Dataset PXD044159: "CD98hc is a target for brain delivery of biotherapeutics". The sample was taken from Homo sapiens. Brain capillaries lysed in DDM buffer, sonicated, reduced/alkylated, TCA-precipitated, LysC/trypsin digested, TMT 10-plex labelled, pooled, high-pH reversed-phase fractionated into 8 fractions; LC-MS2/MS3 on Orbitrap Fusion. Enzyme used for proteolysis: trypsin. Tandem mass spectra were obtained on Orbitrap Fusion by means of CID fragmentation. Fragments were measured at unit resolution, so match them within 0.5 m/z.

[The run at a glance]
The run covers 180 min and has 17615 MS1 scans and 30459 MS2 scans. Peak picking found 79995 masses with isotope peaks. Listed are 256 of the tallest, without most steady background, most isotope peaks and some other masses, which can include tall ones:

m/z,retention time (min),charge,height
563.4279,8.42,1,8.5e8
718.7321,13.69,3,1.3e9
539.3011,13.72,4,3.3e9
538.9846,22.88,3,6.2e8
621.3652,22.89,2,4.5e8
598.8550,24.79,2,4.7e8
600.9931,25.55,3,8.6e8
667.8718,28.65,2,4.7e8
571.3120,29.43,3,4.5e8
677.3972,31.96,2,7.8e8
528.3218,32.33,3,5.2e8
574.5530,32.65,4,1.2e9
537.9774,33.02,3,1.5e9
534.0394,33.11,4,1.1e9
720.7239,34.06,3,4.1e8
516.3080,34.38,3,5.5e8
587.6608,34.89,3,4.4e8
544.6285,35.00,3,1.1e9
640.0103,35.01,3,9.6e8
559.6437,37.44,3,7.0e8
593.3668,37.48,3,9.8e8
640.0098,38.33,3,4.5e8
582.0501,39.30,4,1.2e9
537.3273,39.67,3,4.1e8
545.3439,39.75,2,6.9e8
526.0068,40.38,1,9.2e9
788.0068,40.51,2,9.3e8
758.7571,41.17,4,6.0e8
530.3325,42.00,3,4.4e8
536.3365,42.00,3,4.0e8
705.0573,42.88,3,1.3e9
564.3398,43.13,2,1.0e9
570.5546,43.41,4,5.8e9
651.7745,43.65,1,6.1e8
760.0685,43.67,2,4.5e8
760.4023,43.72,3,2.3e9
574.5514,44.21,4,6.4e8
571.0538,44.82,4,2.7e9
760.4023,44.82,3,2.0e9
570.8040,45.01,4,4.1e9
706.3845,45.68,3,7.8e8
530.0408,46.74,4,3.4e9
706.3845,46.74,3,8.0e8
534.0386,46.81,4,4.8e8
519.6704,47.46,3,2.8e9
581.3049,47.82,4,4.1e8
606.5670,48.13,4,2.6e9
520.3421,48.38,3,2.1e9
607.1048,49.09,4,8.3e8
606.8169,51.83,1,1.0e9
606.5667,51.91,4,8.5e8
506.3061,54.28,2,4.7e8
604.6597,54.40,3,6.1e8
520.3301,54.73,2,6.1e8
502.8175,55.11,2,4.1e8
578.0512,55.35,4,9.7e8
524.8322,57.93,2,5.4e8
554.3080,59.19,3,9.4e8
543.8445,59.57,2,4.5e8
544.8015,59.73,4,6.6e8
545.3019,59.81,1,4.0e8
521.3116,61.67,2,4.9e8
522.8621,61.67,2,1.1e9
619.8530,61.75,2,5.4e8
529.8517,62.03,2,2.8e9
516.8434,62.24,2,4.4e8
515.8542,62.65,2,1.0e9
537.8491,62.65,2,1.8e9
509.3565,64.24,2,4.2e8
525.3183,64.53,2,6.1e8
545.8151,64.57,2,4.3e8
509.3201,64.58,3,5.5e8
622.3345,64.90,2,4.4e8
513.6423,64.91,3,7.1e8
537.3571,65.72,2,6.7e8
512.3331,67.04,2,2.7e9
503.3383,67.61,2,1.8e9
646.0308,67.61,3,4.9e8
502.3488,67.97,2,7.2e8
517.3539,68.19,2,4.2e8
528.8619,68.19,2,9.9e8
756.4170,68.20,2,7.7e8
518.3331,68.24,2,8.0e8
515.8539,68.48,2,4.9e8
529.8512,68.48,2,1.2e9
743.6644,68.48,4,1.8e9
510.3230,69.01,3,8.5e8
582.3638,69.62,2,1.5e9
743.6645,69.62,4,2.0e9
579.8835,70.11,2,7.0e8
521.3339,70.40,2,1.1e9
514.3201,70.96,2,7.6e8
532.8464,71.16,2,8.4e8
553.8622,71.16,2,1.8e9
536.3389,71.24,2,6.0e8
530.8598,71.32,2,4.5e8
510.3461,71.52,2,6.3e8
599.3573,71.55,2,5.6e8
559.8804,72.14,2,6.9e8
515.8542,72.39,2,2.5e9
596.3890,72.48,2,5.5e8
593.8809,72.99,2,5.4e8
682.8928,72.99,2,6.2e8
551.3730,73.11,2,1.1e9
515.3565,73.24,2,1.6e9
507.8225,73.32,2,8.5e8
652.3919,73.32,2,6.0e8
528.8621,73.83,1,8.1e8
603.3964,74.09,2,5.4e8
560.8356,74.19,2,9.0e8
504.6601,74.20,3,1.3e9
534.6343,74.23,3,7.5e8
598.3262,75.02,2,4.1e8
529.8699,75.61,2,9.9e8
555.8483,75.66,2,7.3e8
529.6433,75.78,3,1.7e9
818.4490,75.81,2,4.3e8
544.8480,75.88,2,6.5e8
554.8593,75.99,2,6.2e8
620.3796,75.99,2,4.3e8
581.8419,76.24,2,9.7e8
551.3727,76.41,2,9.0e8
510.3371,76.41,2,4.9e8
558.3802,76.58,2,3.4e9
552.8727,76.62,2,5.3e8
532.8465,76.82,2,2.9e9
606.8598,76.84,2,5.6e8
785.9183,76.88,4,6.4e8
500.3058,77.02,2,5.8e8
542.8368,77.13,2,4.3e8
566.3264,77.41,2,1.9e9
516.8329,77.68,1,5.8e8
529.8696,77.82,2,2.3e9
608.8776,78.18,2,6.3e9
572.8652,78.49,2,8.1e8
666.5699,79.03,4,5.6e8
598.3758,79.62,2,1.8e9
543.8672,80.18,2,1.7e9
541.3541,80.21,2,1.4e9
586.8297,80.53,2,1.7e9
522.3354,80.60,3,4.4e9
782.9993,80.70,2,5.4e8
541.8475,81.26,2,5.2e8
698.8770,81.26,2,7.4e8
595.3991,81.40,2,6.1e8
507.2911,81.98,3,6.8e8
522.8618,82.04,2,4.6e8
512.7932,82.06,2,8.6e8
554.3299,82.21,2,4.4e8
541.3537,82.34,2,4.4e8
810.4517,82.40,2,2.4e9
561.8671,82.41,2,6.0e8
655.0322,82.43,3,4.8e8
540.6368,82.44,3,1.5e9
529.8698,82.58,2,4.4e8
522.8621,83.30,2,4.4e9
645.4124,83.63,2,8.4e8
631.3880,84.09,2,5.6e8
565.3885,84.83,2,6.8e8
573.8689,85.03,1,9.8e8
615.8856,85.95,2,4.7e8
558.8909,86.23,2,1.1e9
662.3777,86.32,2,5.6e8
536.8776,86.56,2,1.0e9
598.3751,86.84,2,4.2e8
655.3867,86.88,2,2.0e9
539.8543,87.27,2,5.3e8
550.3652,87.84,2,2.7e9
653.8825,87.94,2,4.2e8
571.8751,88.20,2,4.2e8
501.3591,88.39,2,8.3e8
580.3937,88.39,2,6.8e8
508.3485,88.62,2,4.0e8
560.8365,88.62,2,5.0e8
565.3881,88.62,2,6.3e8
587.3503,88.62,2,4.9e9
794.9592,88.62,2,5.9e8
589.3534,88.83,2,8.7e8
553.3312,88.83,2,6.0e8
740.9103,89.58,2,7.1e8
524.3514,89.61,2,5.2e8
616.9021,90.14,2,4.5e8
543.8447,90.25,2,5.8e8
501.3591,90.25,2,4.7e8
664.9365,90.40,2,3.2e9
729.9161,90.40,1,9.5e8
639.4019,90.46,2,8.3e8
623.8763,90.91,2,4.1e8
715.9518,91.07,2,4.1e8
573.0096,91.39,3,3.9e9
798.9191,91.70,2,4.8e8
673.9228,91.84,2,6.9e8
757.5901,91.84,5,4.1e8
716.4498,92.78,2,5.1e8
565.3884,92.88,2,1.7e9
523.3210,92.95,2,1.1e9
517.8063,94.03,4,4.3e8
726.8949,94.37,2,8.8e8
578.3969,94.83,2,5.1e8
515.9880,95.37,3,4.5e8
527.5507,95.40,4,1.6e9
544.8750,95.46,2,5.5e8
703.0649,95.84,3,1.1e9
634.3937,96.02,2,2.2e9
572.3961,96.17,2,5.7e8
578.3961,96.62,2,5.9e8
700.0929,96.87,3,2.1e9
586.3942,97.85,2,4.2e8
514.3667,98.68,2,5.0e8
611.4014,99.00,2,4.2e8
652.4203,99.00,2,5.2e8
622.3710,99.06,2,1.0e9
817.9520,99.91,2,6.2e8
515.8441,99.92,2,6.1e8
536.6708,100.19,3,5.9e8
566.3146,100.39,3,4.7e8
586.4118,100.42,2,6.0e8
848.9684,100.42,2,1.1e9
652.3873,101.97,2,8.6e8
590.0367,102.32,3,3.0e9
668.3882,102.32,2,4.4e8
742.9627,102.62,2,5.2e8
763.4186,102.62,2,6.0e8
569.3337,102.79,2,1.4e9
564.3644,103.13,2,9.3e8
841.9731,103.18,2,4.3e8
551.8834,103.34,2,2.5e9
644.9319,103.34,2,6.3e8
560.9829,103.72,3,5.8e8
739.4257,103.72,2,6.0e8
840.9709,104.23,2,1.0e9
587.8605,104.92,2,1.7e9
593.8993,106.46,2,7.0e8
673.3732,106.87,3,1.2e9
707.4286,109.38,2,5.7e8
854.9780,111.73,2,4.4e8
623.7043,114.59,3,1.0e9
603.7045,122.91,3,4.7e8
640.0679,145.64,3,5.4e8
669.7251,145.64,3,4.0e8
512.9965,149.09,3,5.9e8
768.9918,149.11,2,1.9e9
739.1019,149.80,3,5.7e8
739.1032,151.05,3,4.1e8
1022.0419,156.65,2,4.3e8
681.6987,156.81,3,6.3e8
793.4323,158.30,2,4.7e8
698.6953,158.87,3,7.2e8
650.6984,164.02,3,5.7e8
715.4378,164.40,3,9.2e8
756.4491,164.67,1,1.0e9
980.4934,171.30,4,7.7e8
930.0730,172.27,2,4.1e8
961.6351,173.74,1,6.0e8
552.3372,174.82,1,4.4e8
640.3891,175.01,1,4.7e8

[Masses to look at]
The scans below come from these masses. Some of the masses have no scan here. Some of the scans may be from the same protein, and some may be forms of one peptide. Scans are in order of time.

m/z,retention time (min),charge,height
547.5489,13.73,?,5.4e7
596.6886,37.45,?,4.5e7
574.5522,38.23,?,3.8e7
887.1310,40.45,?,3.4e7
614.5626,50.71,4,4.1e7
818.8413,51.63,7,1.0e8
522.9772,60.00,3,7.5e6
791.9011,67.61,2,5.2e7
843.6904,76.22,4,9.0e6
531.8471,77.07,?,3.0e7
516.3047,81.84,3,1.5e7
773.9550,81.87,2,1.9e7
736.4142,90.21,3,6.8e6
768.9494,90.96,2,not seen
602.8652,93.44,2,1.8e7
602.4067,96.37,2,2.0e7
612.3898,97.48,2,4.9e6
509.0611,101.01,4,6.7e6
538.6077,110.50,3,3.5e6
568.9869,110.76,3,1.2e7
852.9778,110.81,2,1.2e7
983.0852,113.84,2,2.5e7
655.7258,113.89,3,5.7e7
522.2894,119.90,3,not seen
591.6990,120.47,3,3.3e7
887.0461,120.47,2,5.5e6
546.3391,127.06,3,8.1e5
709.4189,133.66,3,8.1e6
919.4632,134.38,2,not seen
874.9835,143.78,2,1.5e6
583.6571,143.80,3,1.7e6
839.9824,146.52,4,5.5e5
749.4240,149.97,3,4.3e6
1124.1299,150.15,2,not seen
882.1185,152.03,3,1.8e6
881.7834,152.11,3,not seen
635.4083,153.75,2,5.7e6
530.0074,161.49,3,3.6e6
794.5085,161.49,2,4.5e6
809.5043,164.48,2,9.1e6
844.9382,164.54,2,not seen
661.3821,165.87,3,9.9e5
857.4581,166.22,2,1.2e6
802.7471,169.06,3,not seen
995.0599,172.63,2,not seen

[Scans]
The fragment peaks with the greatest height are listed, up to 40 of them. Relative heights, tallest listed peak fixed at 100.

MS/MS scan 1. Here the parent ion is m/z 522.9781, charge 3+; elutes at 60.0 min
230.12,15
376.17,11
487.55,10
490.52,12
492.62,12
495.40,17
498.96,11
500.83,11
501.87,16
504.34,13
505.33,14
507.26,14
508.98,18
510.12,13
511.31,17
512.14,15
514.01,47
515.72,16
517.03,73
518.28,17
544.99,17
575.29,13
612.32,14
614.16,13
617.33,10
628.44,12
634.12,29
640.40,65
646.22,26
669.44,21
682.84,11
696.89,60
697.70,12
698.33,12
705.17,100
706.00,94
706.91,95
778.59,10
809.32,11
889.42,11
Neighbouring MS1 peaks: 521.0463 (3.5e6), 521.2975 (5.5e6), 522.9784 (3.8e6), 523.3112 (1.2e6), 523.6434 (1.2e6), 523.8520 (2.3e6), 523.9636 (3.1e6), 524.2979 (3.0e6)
Proposed sequence: [+229.1629]-NC[+57.0215]AAYLK[+229.1629]LR - very high, 99%
Peaks accounted for: 504.34 b2, 517.03 prec-H2O³⁺, 575.29 b3, 612.32 y8²⁺, 628.44 y3-NH3 or b4-H2O, 640.40 b7²⁺, 646.22 b4, 696.89 b8²⁺, 809.32 b5

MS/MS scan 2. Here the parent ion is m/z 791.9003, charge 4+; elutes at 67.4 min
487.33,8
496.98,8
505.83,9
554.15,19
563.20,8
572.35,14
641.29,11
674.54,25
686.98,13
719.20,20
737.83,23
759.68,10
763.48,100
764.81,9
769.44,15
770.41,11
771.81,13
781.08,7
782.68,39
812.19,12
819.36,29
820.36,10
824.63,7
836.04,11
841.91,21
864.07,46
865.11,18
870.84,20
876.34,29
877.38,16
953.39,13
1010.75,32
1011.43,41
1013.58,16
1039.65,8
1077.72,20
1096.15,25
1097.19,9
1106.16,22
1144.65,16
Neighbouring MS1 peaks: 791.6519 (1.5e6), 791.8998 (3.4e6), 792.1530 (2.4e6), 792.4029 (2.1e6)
Proposed sequence: none found

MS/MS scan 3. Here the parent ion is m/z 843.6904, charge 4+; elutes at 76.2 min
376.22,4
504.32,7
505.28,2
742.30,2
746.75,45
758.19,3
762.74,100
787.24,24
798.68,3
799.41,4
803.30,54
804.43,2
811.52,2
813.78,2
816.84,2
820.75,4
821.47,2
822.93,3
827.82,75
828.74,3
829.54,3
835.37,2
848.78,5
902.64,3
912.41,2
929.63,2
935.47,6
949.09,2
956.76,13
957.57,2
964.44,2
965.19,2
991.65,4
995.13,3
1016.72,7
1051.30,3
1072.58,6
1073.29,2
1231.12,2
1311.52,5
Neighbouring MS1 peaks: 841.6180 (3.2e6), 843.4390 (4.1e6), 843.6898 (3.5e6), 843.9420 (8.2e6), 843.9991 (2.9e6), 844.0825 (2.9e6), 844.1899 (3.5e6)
Proposed sequence: [+229.1629]-SEPGGGGGEDGSAGLEVSAVQNVADVSVLQK[+229.1629] - low, 60%
Peaks accounted for: 376.22 y1, 504.32 y2, 505.28 y2 isotope, 803.30 y5, 804.43 y5 isotope, 902.64 y6, 1072.58 b10

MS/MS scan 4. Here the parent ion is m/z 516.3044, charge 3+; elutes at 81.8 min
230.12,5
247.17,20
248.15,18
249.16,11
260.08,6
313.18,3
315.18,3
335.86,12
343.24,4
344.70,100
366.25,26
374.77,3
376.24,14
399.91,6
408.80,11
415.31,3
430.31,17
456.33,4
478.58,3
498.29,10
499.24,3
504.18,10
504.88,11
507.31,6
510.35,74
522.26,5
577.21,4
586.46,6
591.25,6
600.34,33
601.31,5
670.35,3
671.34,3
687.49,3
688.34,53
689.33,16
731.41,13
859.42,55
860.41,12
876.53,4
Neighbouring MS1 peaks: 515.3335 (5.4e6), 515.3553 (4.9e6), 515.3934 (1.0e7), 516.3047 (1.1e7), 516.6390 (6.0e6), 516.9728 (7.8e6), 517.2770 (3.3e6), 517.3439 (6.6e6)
Proposed sequence: [+229.1629]-VSALMQPSQK[+229.1629] - very high, 99%
Peaks accounted for: 344.70 y4²⁺, 366.25 b5²⁺, 376.24 y1, 408.80 y5²⁺, 430.31 b6²⁺, 504.18 y2, 510.35 prec-H2O³⁺, 586.46 b9²⁺, 591.25 y3, 600.34 b4, 601.31 b4 isotope, 670.35 y4-H2O, 688.34 y4, 689.33 y4 isotope, 731.41 b5, 859.42 b6, 860.41 b6 isotope

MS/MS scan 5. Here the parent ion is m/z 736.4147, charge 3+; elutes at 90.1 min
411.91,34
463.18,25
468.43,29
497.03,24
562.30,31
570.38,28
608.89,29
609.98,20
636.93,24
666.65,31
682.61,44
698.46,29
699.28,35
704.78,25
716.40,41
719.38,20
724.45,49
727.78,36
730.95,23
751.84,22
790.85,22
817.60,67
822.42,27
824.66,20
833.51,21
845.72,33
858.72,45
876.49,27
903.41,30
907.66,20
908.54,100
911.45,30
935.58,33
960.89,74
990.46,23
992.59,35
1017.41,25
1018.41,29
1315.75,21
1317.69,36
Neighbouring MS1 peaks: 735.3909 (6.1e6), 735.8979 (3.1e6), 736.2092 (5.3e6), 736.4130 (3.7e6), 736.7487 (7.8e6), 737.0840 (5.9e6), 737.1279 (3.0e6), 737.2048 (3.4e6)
Proposed sequence: [+229.1629]-RPIILIGPQNC[+57.0215]GQNELR - very high, 99%
Peaks accounted for: 411.91 b5²⁺, 468.43 b6²⁺, 497.03 b7²⁺, 636.93 y11²⁺, 666.65 b10²⁺, 716.40 y6, 822.42 b5, 876.49 y7, 907.66 a6, 911.45 y16²⁺, 935.58 b6, 960.89 b15²⁺, 990.46 y8, 992.59 b7, 1017.41 b16²⁺

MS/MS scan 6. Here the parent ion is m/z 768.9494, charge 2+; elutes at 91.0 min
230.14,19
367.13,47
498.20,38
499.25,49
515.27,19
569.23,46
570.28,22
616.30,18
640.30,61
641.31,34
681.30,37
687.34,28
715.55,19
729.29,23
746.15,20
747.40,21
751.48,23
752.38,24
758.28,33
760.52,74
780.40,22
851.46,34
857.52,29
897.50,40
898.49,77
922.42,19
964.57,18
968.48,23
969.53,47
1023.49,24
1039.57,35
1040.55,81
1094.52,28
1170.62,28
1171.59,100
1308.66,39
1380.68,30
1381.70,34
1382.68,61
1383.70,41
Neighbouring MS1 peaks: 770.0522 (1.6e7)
Proposed sequence: [+229.1629]-HMAAPLIGQLTR - high, 90%
Peaks accounted for: 367.13 b1, 498.20 b2, 499.25 y4-H2O, 569.23 b3, 570.28 b3 isotope, 640.30 b4, 687.34 y6, 897.50 y8, 968.48 y9, 1039.57 y10, 1170.62 y11

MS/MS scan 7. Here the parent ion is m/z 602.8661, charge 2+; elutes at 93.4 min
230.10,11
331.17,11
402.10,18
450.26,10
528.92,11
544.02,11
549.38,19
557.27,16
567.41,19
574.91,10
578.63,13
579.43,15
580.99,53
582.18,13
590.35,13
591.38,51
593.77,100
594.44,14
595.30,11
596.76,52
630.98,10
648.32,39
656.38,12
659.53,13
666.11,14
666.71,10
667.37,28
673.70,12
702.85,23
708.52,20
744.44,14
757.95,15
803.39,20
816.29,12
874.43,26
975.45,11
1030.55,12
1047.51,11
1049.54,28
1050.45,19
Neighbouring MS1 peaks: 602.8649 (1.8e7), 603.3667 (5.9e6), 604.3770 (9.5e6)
Proposed sequence: [+229.1629]-TAFVPTALR - very high, 99%
Peaks accounted for: 331.17 b1, 402.10 b2, 549.38 b3, 557.27 y5, 593.77 prec-H2O²⁺, 648.32 b4, 656.38 y6, 803.39 y7, 874.43 y8, 1030.55 b8

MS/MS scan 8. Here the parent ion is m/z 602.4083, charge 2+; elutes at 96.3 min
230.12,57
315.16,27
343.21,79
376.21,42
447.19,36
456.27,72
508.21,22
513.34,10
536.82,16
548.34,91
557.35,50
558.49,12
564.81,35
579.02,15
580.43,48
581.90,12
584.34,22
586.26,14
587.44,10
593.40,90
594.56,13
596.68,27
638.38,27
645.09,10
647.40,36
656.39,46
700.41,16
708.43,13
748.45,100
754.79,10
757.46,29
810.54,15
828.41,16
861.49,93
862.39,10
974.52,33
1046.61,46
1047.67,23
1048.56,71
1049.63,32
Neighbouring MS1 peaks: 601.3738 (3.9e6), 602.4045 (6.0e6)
Proposed sequence: [+229.1629]-LLTVTAK[+229.1629] - very high, 99%
Peaks accounted for: 315.16 a1 or y4-H2O²⁺, 343.21 b1, 376.21 y1, 447.19 y2, 456.27 b2, 548.34 y3, 557.35 b3, 558.49 b3 isotope, 593.40 prec-H2O²⁺, 638.38 b4-H2O, 647.40 y4, 656.39 b4, 748.45 y5, 757.46 b5, 810.54 b6-H2O, 828.41 b6, 861.49 y6, 862.39 y6 isotope

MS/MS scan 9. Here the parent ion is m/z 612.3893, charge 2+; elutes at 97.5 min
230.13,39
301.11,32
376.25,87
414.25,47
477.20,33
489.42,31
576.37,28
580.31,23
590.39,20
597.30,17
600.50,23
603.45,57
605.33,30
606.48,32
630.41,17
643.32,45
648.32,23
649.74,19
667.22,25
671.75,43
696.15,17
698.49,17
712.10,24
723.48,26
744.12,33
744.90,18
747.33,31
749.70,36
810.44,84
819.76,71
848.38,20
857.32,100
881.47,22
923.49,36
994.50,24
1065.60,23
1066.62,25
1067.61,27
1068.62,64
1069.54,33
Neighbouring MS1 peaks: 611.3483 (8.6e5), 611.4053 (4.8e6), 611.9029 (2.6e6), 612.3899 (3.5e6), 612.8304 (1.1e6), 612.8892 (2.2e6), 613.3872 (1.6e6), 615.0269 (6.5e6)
Proposed sequence: [+229.1629]-AISFVTK[+229.1629] - very high, 99%
Peaks accounted for: 301.11 b1, 376.25 y1, 414.25 b2, 477.20 y2, 576.37 y3, 603.45 prec-H2O²⁺, 630.41 b4-H2O, 648.32 b4, 723.48 y4, 747.33 b5, 810.44 y5, 848.38 b6, 923.49 y6

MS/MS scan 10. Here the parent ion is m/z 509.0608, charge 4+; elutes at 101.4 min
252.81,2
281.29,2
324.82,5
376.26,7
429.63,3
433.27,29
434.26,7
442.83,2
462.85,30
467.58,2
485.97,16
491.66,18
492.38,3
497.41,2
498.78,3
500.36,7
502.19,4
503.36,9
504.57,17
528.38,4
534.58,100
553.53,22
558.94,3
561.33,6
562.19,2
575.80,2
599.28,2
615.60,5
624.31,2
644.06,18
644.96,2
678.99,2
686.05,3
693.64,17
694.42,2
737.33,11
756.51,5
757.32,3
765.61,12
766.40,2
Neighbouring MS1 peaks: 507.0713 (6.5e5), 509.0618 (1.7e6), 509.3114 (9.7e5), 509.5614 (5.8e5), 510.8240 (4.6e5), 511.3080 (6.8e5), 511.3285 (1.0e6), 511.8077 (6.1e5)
Proposed sequence: [+229.1629]-QPQGHLLLIGVSGAGK[+229.1629] - very high, 99%
Peaks accounted for: 281.29 y4²⁺, 324.82 y5²⁺, 376.26 y1, 433.27 y2, 434.26 y2 isotope, 558.94 b8²⁺, 561.33 y4, 562.19 y4 isotope, 615.60 b9²⁺, 644.06 b10²⁺, 693.64 b11²⁺, 737.33 b12²⁺, 765.61 b13²⁺

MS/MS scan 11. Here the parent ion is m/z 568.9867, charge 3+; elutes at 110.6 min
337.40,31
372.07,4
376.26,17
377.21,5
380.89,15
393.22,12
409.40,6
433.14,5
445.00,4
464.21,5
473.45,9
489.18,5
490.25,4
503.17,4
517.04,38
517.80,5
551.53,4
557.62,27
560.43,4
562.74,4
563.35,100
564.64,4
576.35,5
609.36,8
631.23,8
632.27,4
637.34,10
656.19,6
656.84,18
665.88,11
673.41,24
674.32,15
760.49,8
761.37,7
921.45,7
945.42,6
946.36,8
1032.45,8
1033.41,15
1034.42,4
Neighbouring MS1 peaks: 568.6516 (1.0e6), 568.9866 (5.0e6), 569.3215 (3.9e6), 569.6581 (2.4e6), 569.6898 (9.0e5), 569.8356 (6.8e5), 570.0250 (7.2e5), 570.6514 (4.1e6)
Proposed sequence: [+229.1629]-NTWWQSPSIK[+229.1629] - very high, 99%
Peaks accounted for: 337.40 y4²⁺, 376.26 y1, 377.21 y1 isotope, 380.89 y5²⁺, 464.21 b5-H2O²⁺, 473.45 b5²⁺, 489.18 y2, 517.04 b6²⁺, 563.35 prec-H2O³⁺, 576.35 y3, 631.23 b3, 632.27 b3 isotope, 673.41 y4, 760.49 y5, 945.42 b5, 1032.45 b6

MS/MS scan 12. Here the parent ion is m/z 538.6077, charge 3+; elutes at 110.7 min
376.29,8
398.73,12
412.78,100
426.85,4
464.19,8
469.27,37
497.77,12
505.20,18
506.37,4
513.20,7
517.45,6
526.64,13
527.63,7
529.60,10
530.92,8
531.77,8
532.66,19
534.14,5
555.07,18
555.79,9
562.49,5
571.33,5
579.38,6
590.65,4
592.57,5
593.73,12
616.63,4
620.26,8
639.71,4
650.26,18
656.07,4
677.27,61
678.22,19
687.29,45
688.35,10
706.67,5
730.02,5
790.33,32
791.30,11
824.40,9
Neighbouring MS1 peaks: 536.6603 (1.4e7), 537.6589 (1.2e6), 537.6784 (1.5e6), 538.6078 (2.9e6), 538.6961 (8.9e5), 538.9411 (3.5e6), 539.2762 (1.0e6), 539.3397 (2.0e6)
Proposed sequence: [+229.1629]-FYFHLGDAMQR - very high, 99%
Peaks accounted for: 412.78 b4²⁺, 464.19 y8²⁺, 469.27 b5²⁺, 497.77 b6²⁺, 505.20 y4, 506.37 y4 isotope, 532.66 prec-H2O³⁺, 620.26 y5, 677.27 y6, 678.22 y6 isotope, 687.29 b3, 688.35 b3 isotope, 790.33 y7, 791.30 y7 isotope, 824.40 b4

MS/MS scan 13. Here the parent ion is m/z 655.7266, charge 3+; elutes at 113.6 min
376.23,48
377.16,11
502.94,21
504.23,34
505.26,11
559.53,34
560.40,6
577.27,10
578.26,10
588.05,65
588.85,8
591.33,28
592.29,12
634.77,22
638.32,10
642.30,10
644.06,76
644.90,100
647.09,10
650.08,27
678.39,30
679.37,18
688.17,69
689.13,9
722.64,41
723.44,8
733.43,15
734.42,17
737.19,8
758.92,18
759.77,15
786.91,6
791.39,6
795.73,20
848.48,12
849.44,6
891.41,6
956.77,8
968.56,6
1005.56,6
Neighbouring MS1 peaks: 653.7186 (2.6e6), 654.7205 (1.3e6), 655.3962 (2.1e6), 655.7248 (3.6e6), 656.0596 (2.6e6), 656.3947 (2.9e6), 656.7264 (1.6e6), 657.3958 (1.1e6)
Proposed sequence: [+229.1629]-TTTTTGVLLGISSQK[+229.1629] - very high, 99%
Peaks accounted for: 376.23 y1, 377.16 y1 isotope, 502.94 b8²⁺, 504.23 y2, 559.53 b9²⁺, 588.05 b10²⁺, 591.33 y3, 592.29 y3 isotope, 650.08 prec-H2O³⁺, 678.39 y4, 688.17 b12²⁺, 722.64 b13-H2O²⁺, 791.39 y5, 795.73 b14²⁺, 848.48 y6, 849.44 y6 isotope, 891.41 b7

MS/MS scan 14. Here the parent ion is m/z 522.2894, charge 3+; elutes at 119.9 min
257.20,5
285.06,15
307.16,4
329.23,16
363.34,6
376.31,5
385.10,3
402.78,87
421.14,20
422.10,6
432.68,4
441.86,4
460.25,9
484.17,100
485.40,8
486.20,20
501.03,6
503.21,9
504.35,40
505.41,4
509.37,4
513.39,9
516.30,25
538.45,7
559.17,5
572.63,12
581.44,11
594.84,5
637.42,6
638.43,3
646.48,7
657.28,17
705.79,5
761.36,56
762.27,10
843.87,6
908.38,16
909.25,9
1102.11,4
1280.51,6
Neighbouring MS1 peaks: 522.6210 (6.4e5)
Proposed sequence: [+229.1629]-MVVSDFHVFVR - very high, 99%
Peaks accounted for: 257.20 y2-NH3, 307.16 y7³⁺, 329.23 y5²⁺, 402.78 y6²⁺, 421.14 y3, 422.10 y3 isotope, 460.25 b2, 503.21 y4-NH3, 516.30 prec-H2O³⁺, 559.17 b3, 572.63 b8²⁺, 637.42 b9-H2O²⁺, 657.28 y5, 761.36 b5, 762.27 b5 isotope, 908.38 b6, 909.25 b6 isotope

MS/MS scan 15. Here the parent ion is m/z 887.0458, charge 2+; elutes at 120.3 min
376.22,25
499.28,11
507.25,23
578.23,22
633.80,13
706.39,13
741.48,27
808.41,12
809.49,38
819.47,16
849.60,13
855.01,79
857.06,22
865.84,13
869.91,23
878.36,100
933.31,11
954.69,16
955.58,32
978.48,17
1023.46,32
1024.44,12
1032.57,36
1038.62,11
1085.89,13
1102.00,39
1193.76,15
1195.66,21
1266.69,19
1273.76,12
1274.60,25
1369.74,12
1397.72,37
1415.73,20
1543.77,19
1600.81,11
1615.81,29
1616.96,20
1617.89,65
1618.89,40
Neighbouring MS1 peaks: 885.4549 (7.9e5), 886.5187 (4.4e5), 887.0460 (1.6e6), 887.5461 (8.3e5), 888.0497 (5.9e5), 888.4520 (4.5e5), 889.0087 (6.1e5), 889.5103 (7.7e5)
Proposed sequence: [+229.1629]-LRLEVNLQAMK[+229.1629] - very high, 99%
Peaks accounted for: 376.22 y1, 499.28 b2, 507.25 y2, 578.23 y3, 633.80 b9²⁺, 706.39 y4, 741.48 b4, 819.47 y5, 878.36 prec-H2O²⁺, 1032.57 y7, 1195.66 b8, 1266.69 b9, 1274.60 y9, 1369.74 a10, 1397.72 b10

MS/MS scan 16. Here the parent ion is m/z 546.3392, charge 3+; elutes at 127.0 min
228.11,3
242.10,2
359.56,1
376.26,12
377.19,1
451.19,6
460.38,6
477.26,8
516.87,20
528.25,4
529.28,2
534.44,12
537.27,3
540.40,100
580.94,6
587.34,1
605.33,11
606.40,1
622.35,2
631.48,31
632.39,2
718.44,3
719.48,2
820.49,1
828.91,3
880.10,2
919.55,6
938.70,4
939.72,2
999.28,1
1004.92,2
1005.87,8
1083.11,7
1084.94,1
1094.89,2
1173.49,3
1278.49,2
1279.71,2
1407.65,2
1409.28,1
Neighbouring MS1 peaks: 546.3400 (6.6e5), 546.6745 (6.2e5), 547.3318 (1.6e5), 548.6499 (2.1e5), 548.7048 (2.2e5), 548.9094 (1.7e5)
Proposed sequence: [+229.1629]-VGGIYTVLQTK[+229.1629] - high, 90%
Peaks accounted for: 376.26 y1, 377.19 y1 isotope, 477.26 y2, 516.87 b8²⁺, 528.25 a4, 540.40 prec-H2O³⁺, 580.94 b9²⁺, 605.33 y3, 606.40 y3 isotope, 622.35 b10-H2O²⁺, 631.48 b10²⁺, 718.44 y4, 820.49 b6, 919.55 b7

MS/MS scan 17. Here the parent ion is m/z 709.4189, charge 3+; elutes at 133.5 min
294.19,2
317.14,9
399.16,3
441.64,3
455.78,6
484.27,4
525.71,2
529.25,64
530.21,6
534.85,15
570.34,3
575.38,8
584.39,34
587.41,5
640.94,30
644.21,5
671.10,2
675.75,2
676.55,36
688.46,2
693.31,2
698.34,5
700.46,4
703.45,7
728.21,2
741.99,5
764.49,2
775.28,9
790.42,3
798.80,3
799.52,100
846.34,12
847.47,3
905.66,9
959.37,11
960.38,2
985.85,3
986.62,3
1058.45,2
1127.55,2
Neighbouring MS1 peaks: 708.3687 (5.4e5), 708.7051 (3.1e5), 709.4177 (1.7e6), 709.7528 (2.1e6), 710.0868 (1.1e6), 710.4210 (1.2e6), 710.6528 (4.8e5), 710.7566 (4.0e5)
Proposed sequence: [+229.1629]-K[+229.1629]PLIGTVLAMDPDAAR - very high, 99%
Peaks accounted for: 294.19 b1²⁺, 317.14 y3, 399.16 b3²⁺, 455.78 b4²⁺, 484.27 b5²⁺, 529.25 y5, 530.21 y5 isotope, 534.85 b6²⁺, 584.39 b7²⁺, 587.41 b1, 640.94 b8²⁺, 644.21 y6, 676.55 b9²⁺, 703.45 prec-H2O³⁺, 741.99 b10²⁺, 775.28 y7, 790.42 b11-H2O²⁺, 799.52 b11²⁺, 846.34 y8, 847.47 y8 isotope, 905.66 b13²⁺, 959.37 y9, 960.38 y9 isotope, 1058.45 y10

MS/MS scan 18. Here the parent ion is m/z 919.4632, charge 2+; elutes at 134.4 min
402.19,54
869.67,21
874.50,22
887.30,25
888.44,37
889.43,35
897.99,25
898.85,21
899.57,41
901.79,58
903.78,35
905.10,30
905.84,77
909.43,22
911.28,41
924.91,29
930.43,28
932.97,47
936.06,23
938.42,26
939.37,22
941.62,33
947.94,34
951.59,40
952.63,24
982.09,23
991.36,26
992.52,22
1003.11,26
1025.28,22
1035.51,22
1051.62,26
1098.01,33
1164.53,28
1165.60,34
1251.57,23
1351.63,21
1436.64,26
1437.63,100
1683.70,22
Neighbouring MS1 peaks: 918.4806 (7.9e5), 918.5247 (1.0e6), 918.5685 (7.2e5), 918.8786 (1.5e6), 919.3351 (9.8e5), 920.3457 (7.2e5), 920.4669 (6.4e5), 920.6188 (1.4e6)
Proposed sequence: [+229.1629]-GDWSQFTLWQQGR - low, 55%
Peaks accounted for: 402.19 b2, 888.44 y7, 911.28 prec-NH3²⁺, 1035.51 y8, 1051.62 b7, 1164.53 b8, 1436.64 y11

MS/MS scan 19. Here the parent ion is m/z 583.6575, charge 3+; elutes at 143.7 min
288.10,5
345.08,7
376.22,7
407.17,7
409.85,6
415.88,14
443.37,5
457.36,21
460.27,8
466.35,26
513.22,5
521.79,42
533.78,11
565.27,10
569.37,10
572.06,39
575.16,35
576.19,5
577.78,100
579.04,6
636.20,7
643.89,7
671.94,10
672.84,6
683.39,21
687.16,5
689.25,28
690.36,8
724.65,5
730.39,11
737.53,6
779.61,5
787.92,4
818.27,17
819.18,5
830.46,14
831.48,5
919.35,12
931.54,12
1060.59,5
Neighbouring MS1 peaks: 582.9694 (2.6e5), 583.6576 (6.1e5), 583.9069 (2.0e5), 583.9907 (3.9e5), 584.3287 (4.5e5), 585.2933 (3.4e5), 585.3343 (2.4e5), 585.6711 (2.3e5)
Proposed sequence: [+229.1629]-LIINFTENPAMTR - very high, 99%
Peaks accounted for: 288.10 y5²⁺, 345.08 y6²⁺, 407.17 y3, 409.85 y7²⁺, 415.88 b5²⁺, 457.36 b6-H2O²⁺, 460.27 y8²⁺, 466.35 b6²⁺, 521.79 b7-H2O²⁺, 533.78 y9²⁺, 569.37 b3, 575.16 y5, 576.19 y5 isotope, 577.78 prec-H2O³⁺, 636.20 b9²⁺, 671.94 b10²⁺, 683.39 b4, 689.25 y6, 690.36 y6 isotope, 737.53 b11²⁺, 787.92 b12²⁺, 818.27 y7, 819.18 y7 isotope, 830.46 b5, 831.48 b5 isotope, 919.35 y8, 931.54 b6, 1060.59 b7

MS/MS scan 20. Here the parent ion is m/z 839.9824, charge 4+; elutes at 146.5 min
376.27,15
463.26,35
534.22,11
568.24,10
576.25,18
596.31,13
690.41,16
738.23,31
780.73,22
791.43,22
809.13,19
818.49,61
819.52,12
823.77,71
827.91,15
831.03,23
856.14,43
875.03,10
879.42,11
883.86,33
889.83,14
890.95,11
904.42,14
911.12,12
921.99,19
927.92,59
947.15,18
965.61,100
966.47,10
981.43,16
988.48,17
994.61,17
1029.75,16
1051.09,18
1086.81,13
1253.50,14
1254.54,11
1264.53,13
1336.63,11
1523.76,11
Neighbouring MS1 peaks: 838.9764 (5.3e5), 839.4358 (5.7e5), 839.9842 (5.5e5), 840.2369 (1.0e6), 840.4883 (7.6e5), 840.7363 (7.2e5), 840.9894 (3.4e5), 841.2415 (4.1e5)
Proposed sequence: [+229.1629]-GPVLPPESFVVLHRPNQDQILTNLSK[+229.1629] - high, 90%
Peaks accounted for: 376.27 y1, 463.26 y2, 576.25 y3, 596.31 b4, 690.41 y4, 738.23 b18³⁺, 780.73 b19³⁺, 791.43 y5, 818.49 b20³⁺, 856.14 b21³⁺, 879.42 b14²⁺, 889.83 b22³⁺, 904.42 y6, 927.92 b15²⁺ or b23³⁺, 947.15 y14²⁺, 965.61 b24³⁺, 988.48 b8-H2O, 994.61 y15-H2O²⁺ or b25³⁺

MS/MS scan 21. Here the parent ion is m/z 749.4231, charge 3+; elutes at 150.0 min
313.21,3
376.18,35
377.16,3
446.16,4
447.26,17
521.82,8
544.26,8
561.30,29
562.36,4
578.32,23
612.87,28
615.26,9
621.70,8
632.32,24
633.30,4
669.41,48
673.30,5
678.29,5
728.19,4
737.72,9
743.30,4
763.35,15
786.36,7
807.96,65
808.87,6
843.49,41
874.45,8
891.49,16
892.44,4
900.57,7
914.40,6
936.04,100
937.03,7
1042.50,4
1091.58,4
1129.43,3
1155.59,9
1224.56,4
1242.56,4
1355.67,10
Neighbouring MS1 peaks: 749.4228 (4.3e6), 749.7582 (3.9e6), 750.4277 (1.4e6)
Proposed sequence: [+229.1629]-QTDVLQQLSIQMANAK[+229.1629] - very high, 99%
Peaks accounted for: 376.18 y1, 377.16 y1 isotope, 446.16 y6²⁺, 447.26 y2, 544.26 y3-NH3, 561.30 y3, 562.36 y3 isotope, 578.32 b8²⁺, 612.87 b9-H2O²⁺, 615.26 y4-NH3, 621.70 b9²⁺, 632.32 y4, 633.30 y4 isotope, 669.41 b10-H2O²⁺, 673.30 b4, 678.29 b10²⁺, 743.30 prec-H2O³⁺, 763.35 y5, 786.36 b5, 807.96 b12²⁺, 843.49 b13²⁺, 874.45 y6-NH3, 891.49 y6, 892.44 y6 isotope, 900.57 b14²⁺, 914.40 b6, 936.04 b15²⁺, 1042.50 b7, 1091.58 y8, 1155.59 b8, 1224.56 b9-H2O, 1242.56 b9, 1355.67 b10

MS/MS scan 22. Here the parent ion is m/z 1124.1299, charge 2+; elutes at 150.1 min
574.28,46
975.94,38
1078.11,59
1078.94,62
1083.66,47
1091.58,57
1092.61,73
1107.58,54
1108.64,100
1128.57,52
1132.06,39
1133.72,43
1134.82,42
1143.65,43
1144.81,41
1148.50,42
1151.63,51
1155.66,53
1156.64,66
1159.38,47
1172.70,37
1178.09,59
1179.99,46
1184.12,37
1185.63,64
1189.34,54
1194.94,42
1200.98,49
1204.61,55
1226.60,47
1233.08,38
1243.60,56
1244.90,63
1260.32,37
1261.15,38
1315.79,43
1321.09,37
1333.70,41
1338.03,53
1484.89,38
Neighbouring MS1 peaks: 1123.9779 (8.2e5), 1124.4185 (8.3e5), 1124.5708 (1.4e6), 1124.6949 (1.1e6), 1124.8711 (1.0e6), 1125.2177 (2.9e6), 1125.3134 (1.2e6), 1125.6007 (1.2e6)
Proposed sequence: [+229.1629]-QTDVLQQ[+0.9840]LSIQMANAK[+229.1629] - low, 40%; else [+229.1629]-QTDVLQ[+0.9840]QLSIQMANAK[+229.1629] - very low, 5%; else [+229.1629]-QTDVLQQLSIQMANAK[+229.1629] with an M+1 precursor - very low, 5%
Peaks accounted for (best match): 574.28 b3, 1091.58 y8, 1156.64 b8, 1204.61 y9, 1243.60 b9, 1333.70 y10, 1484.89 b11

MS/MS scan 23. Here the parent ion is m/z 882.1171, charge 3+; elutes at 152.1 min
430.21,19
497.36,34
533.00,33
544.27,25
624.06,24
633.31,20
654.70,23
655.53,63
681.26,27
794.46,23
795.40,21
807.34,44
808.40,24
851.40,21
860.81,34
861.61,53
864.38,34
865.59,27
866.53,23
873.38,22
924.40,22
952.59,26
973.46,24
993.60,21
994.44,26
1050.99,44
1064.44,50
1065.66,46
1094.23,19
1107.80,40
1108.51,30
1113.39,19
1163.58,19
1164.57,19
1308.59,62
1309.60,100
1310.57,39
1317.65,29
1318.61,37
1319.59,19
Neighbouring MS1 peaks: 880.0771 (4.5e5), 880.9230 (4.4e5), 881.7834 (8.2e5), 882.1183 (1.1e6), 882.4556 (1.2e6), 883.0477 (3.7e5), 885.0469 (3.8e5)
Proposed sequence: [+229.1629]-VWYEWAVTAPVC[+57.0215]SAIHNPTGR with an M+1 precursor - high, 85%
Peaks accounted for: 430.21 y4, 497.36 b5²⁺ or b2-H2O, 544.27 y5, 654.70 y12²⁺, 681.26 y6, 794.46 y7, 807.34 b4, 808.40 b4 isotope, 952.59 y9, 973.46 b15-H2O²⁺ or b15-NH3²⁺, 993.60 b5, 1050.99 b16²⁺, 1064.44 b6, 1107.80 b17²⁺, 1163.58 b7, 1308.59 y12, 1317.65 b9-H2O

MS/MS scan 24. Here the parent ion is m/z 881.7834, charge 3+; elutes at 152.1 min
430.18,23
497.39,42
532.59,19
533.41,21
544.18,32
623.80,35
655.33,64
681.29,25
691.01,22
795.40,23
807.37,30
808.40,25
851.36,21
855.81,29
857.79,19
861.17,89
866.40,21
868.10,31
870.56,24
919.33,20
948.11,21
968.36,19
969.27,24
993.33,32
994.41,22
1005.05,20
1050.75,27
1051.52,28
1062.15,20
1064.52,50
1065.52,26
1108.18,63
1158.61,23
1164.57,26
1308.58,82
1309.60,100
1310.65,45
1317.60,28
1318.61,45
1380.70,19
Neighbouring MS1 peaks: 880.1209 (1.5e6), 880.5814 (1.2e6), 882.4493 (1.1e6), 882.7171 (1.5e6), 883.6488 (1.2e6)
Proposed sequence: [+229.1629]-VWYEWAVTAPVC[+57.0215]SAIHNPTGR - high, 90%
Peaks accounted for: 430.18 y4, 497.39 b5²⁺ or b2-H2O, 544.18 y5, 681.29 y6, 807.37 b4, 919.33 y17²⁺, 993.33 b5, 994.41 b5 isotope, 1050.75 b16²⁺, 1064.52 b6, 1065.52 b6 isotope, 1308.58 y12, 1317.60 b9-H2O

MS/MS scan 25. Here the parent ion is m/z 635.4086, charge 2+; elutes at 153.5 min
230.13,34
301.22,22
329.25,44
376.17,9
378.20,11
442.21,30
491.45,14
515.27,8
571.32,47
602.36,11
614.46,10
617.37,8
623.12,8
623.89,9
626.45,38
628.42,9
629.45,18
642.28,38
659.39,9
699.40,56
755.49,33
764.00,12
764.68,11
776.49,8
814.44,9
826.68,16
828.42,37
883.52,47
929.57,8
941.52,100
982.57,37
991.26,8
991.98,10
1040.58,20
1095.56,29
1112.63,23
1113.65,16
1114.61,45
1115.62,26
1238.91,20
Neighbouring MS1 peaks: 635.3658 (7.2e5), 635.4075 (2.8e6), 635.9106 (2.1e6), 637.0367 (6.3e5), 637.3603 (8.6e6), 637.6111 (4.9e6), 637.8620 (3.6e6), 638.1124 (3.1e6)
Proposed sequence: [+229.1629]-VLEALQVLR - very high, 99%
Peaks accounted for: 301.22 a1, 329.25 b1, 442.21 b2, 515.27 y4, 571.32 b3, 626.45 prec-H2O²⁺, 628.42 y5, 642.28 b4, 699.40 y6, 755.49 b5, 828.42 y7, 883.52 b6, 941.52 y8, 982.57 b7, 1095.56 b8

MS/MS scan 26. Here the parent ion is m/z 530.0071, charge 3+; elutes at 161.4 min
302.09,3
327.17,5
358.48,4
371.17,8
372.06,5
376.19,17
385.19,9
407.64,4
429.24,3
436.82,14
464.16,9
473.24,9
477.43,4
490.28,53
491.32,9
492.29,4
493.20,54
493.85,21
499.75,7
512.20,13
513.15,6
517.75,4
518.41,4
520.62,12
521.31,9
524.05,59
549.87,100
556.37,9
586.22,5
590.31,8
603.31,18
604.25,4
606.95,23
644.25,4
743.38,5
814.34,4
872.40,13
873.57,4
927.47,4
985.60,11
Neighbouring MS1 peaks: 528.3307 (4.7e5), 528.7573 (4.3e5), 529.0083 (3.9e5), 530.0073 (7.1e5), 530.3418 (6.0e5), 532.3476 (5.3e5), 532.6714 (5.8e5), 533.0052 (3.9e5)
Proposed sequence: [+229.1629]-STILVELINK[+229.1629] - very high, 99%
Peaks accounted for: 302.09 y3²⁺, 376.19 y1, 436.82 b6²⁺, 473.24 y2-NH3 or y6²⁺, 490.28 y2, 491.32 y2 isotope, 493.20 b7²⁺, 524.05 prec-H2O³⁺, 549.87 b8²⁺, 603.31 y3, 604.25 y3 isotope, 606.95 b9²⁺, 644.25 b4, 743.38 b5, 872.40 b6, 873.57 b6 isotope, 927.47 y6-NH3, 985.60 b7

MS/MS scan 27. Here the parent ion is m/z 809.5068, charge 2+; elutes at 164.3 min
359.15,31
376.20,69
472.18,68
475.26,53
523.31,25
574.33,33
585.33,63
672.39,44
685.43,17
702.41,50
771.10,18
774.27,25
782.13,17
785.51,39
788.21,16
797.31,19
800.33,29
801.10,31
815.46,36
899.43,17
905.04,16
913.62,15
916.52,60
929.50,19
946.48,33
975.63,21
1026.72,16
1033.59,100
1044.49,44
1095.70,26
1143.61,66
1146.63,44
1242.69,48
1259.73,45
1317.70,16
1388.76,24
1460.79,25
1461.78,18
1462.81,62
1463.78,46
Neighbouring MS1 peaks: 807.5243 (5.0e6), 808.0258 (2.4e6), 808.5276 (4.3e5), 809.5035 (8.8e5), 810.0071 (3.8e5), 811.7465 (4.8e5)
Proposed sequence: [+229.1629]-ELISMIQVVK[+229.1629] - very high, 99%
Peaks accounted for: 359.15 b1, 376.20 y1, 472.18 b2, 475.26 y2, 574.33 y3, 585.33 b3, 672.39 b4, 685.43 y4-NH3, 702.41 y4, 800.33 prec-H2O²⁺, 815.46 y5, 899.43 b6-NH3, 916.52 b6, 929.50 y6-NH3, 946.48 y6, 1033.59 y7, 1044.49 b7, 1143.61 b8, 1146.63 y8, 1242.69 b9, 1259.73 y9

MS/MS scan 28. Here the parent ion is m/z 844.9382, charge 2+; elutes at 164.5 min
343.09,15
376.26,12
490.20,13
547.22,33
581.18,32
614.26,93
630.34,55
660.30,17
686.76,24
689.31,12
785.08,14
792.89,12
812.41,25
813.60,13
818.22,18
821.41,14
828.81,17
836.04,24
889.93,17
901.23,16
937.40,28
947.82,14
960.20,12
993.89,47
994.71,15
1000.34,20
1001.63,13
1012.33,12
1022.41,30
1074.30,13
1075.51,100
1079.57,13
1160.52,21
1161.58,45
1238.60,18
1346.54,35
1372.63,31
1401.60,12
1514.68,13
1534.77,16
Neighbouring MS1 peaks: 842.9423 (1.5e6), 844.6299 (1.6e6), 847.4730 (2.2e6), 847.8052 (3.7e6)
Proposed sequence: [+229.1629]-LWC[+57.0215]SLADYYIR - very high, 99%
Peaks accounted for: 343.09 b1, 581.18 y9²⁺, 614.26 y4, 689.31 b3, 836.04 prec-H2O²⁺, 1000.34 y8, 1075.51 b7, 1160.52 y9, 1238.60 b8, 1346.54 y10, 1401.60 b9, 1514.68 b10

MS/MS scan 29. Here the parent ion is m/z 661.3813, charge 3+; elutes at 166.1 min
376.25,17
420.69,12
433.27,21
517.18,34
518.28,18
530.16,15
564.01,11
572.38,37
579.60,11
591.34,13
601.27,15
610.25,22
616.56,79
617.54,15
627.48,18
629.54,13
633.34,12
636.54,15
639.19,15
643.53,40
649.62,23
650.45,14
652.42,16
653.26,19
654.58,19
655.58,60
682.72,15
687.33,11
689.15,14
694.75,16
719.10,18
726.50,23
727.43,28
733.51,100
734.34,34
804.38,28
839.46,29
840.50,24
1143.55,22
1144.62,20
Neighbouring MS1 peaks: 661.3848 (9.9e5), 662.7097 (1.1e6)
Proposed sequence: no peptide assigned

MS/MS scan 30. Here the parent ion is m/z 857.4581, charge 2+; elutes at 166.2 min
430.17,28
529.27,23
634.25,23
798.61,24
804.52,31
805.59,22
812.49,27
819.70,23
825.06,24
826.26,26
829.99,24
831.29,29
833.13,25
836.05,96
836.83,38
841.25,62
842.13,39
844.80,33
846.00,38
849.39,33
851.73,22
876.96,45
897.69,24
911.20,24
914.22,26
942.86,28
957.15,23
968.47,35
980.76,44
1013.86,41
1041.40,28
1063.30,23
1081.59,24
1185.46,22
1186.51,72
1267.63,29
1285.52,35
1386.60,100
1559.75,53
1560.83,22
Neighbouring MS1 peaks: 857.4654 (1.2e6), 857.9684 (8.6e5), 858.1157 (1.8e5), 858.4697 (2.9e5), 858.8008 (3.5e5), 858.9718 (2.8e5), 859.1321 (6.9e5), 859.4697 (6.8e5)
Proposed sequence: [+229.1629]-VTVFQYIGELC[+57.0215]R - high, 90%
Peaks accounted for: 430.17 b2 or y3-H2O, 529.27 b3, 634.25 y5, 804.52 b5, 849.39 prec-NH3²⁺, 1185.46 y9, 1267.63 y10-NH3

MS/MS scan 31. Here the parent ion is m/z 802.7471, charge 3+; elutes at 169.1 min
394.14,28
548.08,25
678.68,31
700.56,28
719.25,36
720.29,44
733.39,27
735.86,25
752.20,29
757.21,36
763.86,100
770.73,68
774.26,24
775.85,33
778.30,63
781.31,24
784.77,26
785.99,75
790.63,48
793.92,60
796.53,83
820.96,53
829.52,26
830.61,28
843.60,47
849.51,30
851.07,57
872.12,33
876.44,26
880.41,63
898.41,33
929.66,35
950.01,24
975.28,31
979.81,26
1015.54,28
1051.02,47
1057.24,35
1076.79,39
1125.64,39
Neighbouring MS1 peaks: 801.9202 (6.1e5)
Proposed sequence: [+229.1629]-TYIC[+57.0215]LPPAQLYHWVEMR - low, 50%
Peaks accounted for: 720.29 y5, 763.86 y12²⁺, 775.85 b11²⁺, 880.41 b5, 1051.02 b15²⁺

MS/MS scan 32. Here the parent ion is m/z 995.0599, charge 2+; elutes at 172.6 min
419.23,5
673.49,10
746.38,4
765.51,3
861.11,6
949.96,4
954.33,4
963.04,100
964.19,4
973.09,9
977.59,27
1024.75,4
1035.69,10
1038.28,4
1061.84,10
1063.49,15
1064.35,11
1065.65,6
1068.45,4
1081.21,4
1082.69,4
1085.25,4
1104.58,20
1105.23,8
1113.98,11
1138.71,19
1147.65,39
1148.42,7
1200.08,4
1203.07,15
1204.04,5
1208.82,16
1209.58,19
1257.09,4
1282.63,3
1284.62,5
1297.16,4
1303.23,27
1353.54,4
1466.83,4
Proposed sequence: [+229.1629]-FQSISTEFLALM[+15.9949]K[+229.1629] - moderate, 75%
Peaks accounted for: 1282.63 b9, 1284.62 y9, 1353.54 b10

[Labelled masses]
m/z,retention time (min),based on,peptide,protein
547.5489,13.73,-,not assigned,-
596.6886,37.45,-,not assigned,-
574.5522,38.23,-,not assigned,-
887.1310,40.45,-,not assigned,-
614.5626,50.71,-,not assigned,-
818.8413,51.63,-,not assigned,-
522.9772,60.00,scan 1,[+229.1629]-NC[+57.0215]AAYLK[+229.1629]LR,MYH9 (or a close relative)
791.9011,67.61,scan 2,not assigned,-
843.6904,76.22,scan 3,[+229.1629]-SEPGGGGGEDGSAGLEVSAVQNVADVSVLQK[+229.1629] (uncertain),"DYNC1H1, if the peptide is right"
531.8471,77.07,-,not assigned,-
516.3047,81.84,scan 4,[+229.1629]-VSALMQPSQK[+229.1629],TNS3
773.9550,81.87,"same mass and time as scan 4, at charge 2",[+229.1629]-VSALMQPSQK[+229.1629],TNS3
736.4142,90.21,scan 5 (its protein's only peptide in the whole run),[+229.1629]-RPIILIGPQNC[+57.0215]GQNELR,PALS1 (rests on one peptide)
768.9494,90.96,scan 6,[+229.1629]-HMAAPLIGQLTR,LAMA2
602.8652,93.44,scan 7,[+229.1629]-TAFVPTALR,SLC27A3
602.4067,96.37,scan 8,[+229.1629]-LLTVTAK[+229.1629],DPP6
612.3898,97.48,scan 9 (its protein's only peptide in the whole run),[+229.1629]-AISFVTK[+229.1629],VIT (rests on one peptide)
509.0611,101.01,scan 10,[+229.1629]-QPQGHLLLIGVSGAGK[+229.1629],DYNC1H1
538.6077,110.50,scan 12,[+229.1629]-FYFHLGDAMQR,ASPH
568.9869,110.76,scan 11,[+229.1629]-NTWWQSPSIK[+229.1629],LAMA2
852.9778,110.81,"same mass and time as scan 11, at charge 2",[+229.1629]-NTWWQSPSIK[+229.1629],LAMA2
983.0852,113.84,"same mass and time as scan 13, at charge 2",[+229.1629]-TTTTTGVLLGISSQK[+229.1629],LAMA2
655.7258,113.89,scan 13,[+229.1629]-TTTTTGVLLGISSQK[+229.1629],LAMA2
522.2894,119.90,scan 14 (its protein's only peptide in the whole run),[+229.1629]-MVVSDFHVFVR,MGLL (rests on one peptide)
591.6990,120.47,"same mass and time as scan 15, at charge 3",[+229.1629]-LRLEVNLQAMK[+229.1629],MYH9
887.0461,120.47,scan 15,[+229.1629]-LRLEVNLQAMK[+229.1629],MYH9
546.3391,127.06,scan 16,[+229.1629]-VGGIYTVLQTK[+229.1629],GYS1 (or a close relative)
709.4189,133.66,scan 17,[+229.1629]-K[+229.1629]PLIGTVLAMDPDAAR,CDH5
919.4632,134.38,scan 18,[+229.1629]-GDWSQFTLWQQGR (uncertain),"ASPH, if the peptide is right"
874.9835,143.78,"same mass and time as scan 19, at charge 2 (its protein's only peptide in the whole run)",[+229.1629]-LIINFTENPAMTR,ARMCX1 (rests on one peptide)
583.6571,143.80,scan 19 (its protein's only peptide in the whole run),[+229.1629]-LIINFTENPAMTR,ARMCX1 (rests on one peptide)
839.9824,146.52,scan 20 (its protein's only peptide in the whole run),[+229.1629]-GPVLPPESFVVLHRPNQDQILTNLSK[+229.1629],PCOLCE (rests on one peptide)
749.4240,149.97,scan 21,[+229.1629]-QTDVLQQLSIQMANAK[+229.1629],DYNC1H1
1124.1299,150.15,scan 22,[+229.1629]-QTDVLQQ[+0.9840]LSIQMANAK[+229.1629] (only a guess),"DYNC1H1, if the peptide is right"
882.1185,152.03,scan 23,[+229.1629]-VWYEWAVTAPVC[+57.0215]SAIHNPTGR with an M+1 precursor,PRMT5
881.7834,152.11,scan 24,[+229.1629]-VWYEWAVTAPVC[+57.0215]SAIHNPTGR,PRMT5
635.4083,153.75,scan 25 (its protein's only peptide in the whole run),[+229.1629]-VLEALQVLR,WDR26 (rests on one peptide)
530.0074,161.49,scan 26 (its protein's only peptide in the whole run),[+229.1629]-STILVELINK[+229.1629],PTPN14 (rests on one peptide)
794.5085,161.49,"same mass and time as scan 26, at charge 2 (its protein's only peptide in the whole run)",[+229.1629]-STILVELINK[+229.1629],PTPN14 (rests on one peptide)
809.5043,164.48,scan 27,[+229.1629]-ELISMIQVVK[+229.1629],PTPRC
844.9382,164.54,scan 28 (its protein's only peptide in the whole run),[+229.1629]-LWC[+57.0215]SLADYYIR,XAB2 (rests on one peptide)
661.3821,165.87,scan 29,not assigned,-
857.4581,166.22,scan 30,[+229.1629]-VTVFQYIGELC[+57.0215]R,SLC27A3 (or a close relative)
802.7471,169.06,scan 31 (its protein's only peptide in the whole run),[+229.1629]-TYIC[+57.0215]LPPAQLYHWVEMR (only a guess),"OPA3, if the peptide is right (rests on one peptide)"
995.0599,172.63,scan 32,[+229.1629]-FQSISTEFLALM[+15.9949]K[+229.1629] (uncertain),"DYNC1H1, if the peptide is right"

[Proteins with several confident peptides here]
- Scans 1 and 15: 2 peptides of Myosin-9 (MYH9, P35579). These scans cover residues 815-823 and 1556-1566 of its 1960 residues. 1 of the peptides could also come from a close relative.
- Scans 6, 11 and 13: 3 peptides of Laminin subunit alpha-2 (LAMA2, P24043). These scans cover residues 107-116, 1290-1301 and 2970-2984 of its 3122 residues.
- Scans 7 and 30: 2 peptides of Long-chain fatty acid transport protein 3 (SLC27A3, Q5K4L6). These scans cover residues 194-202 and 369-380 of its 683 residues. 1 of the peptides could also come from a close relative.
- Scans 10 and 21: 2 peptides of Cytoplasmic dynein 1 heavy chain 1 (DYNC1H1, Q14204). These scans cover residues 1850-1865 and 2928-2943 of its 4646 residues. Scans 3, 22 and 32 may belong here too.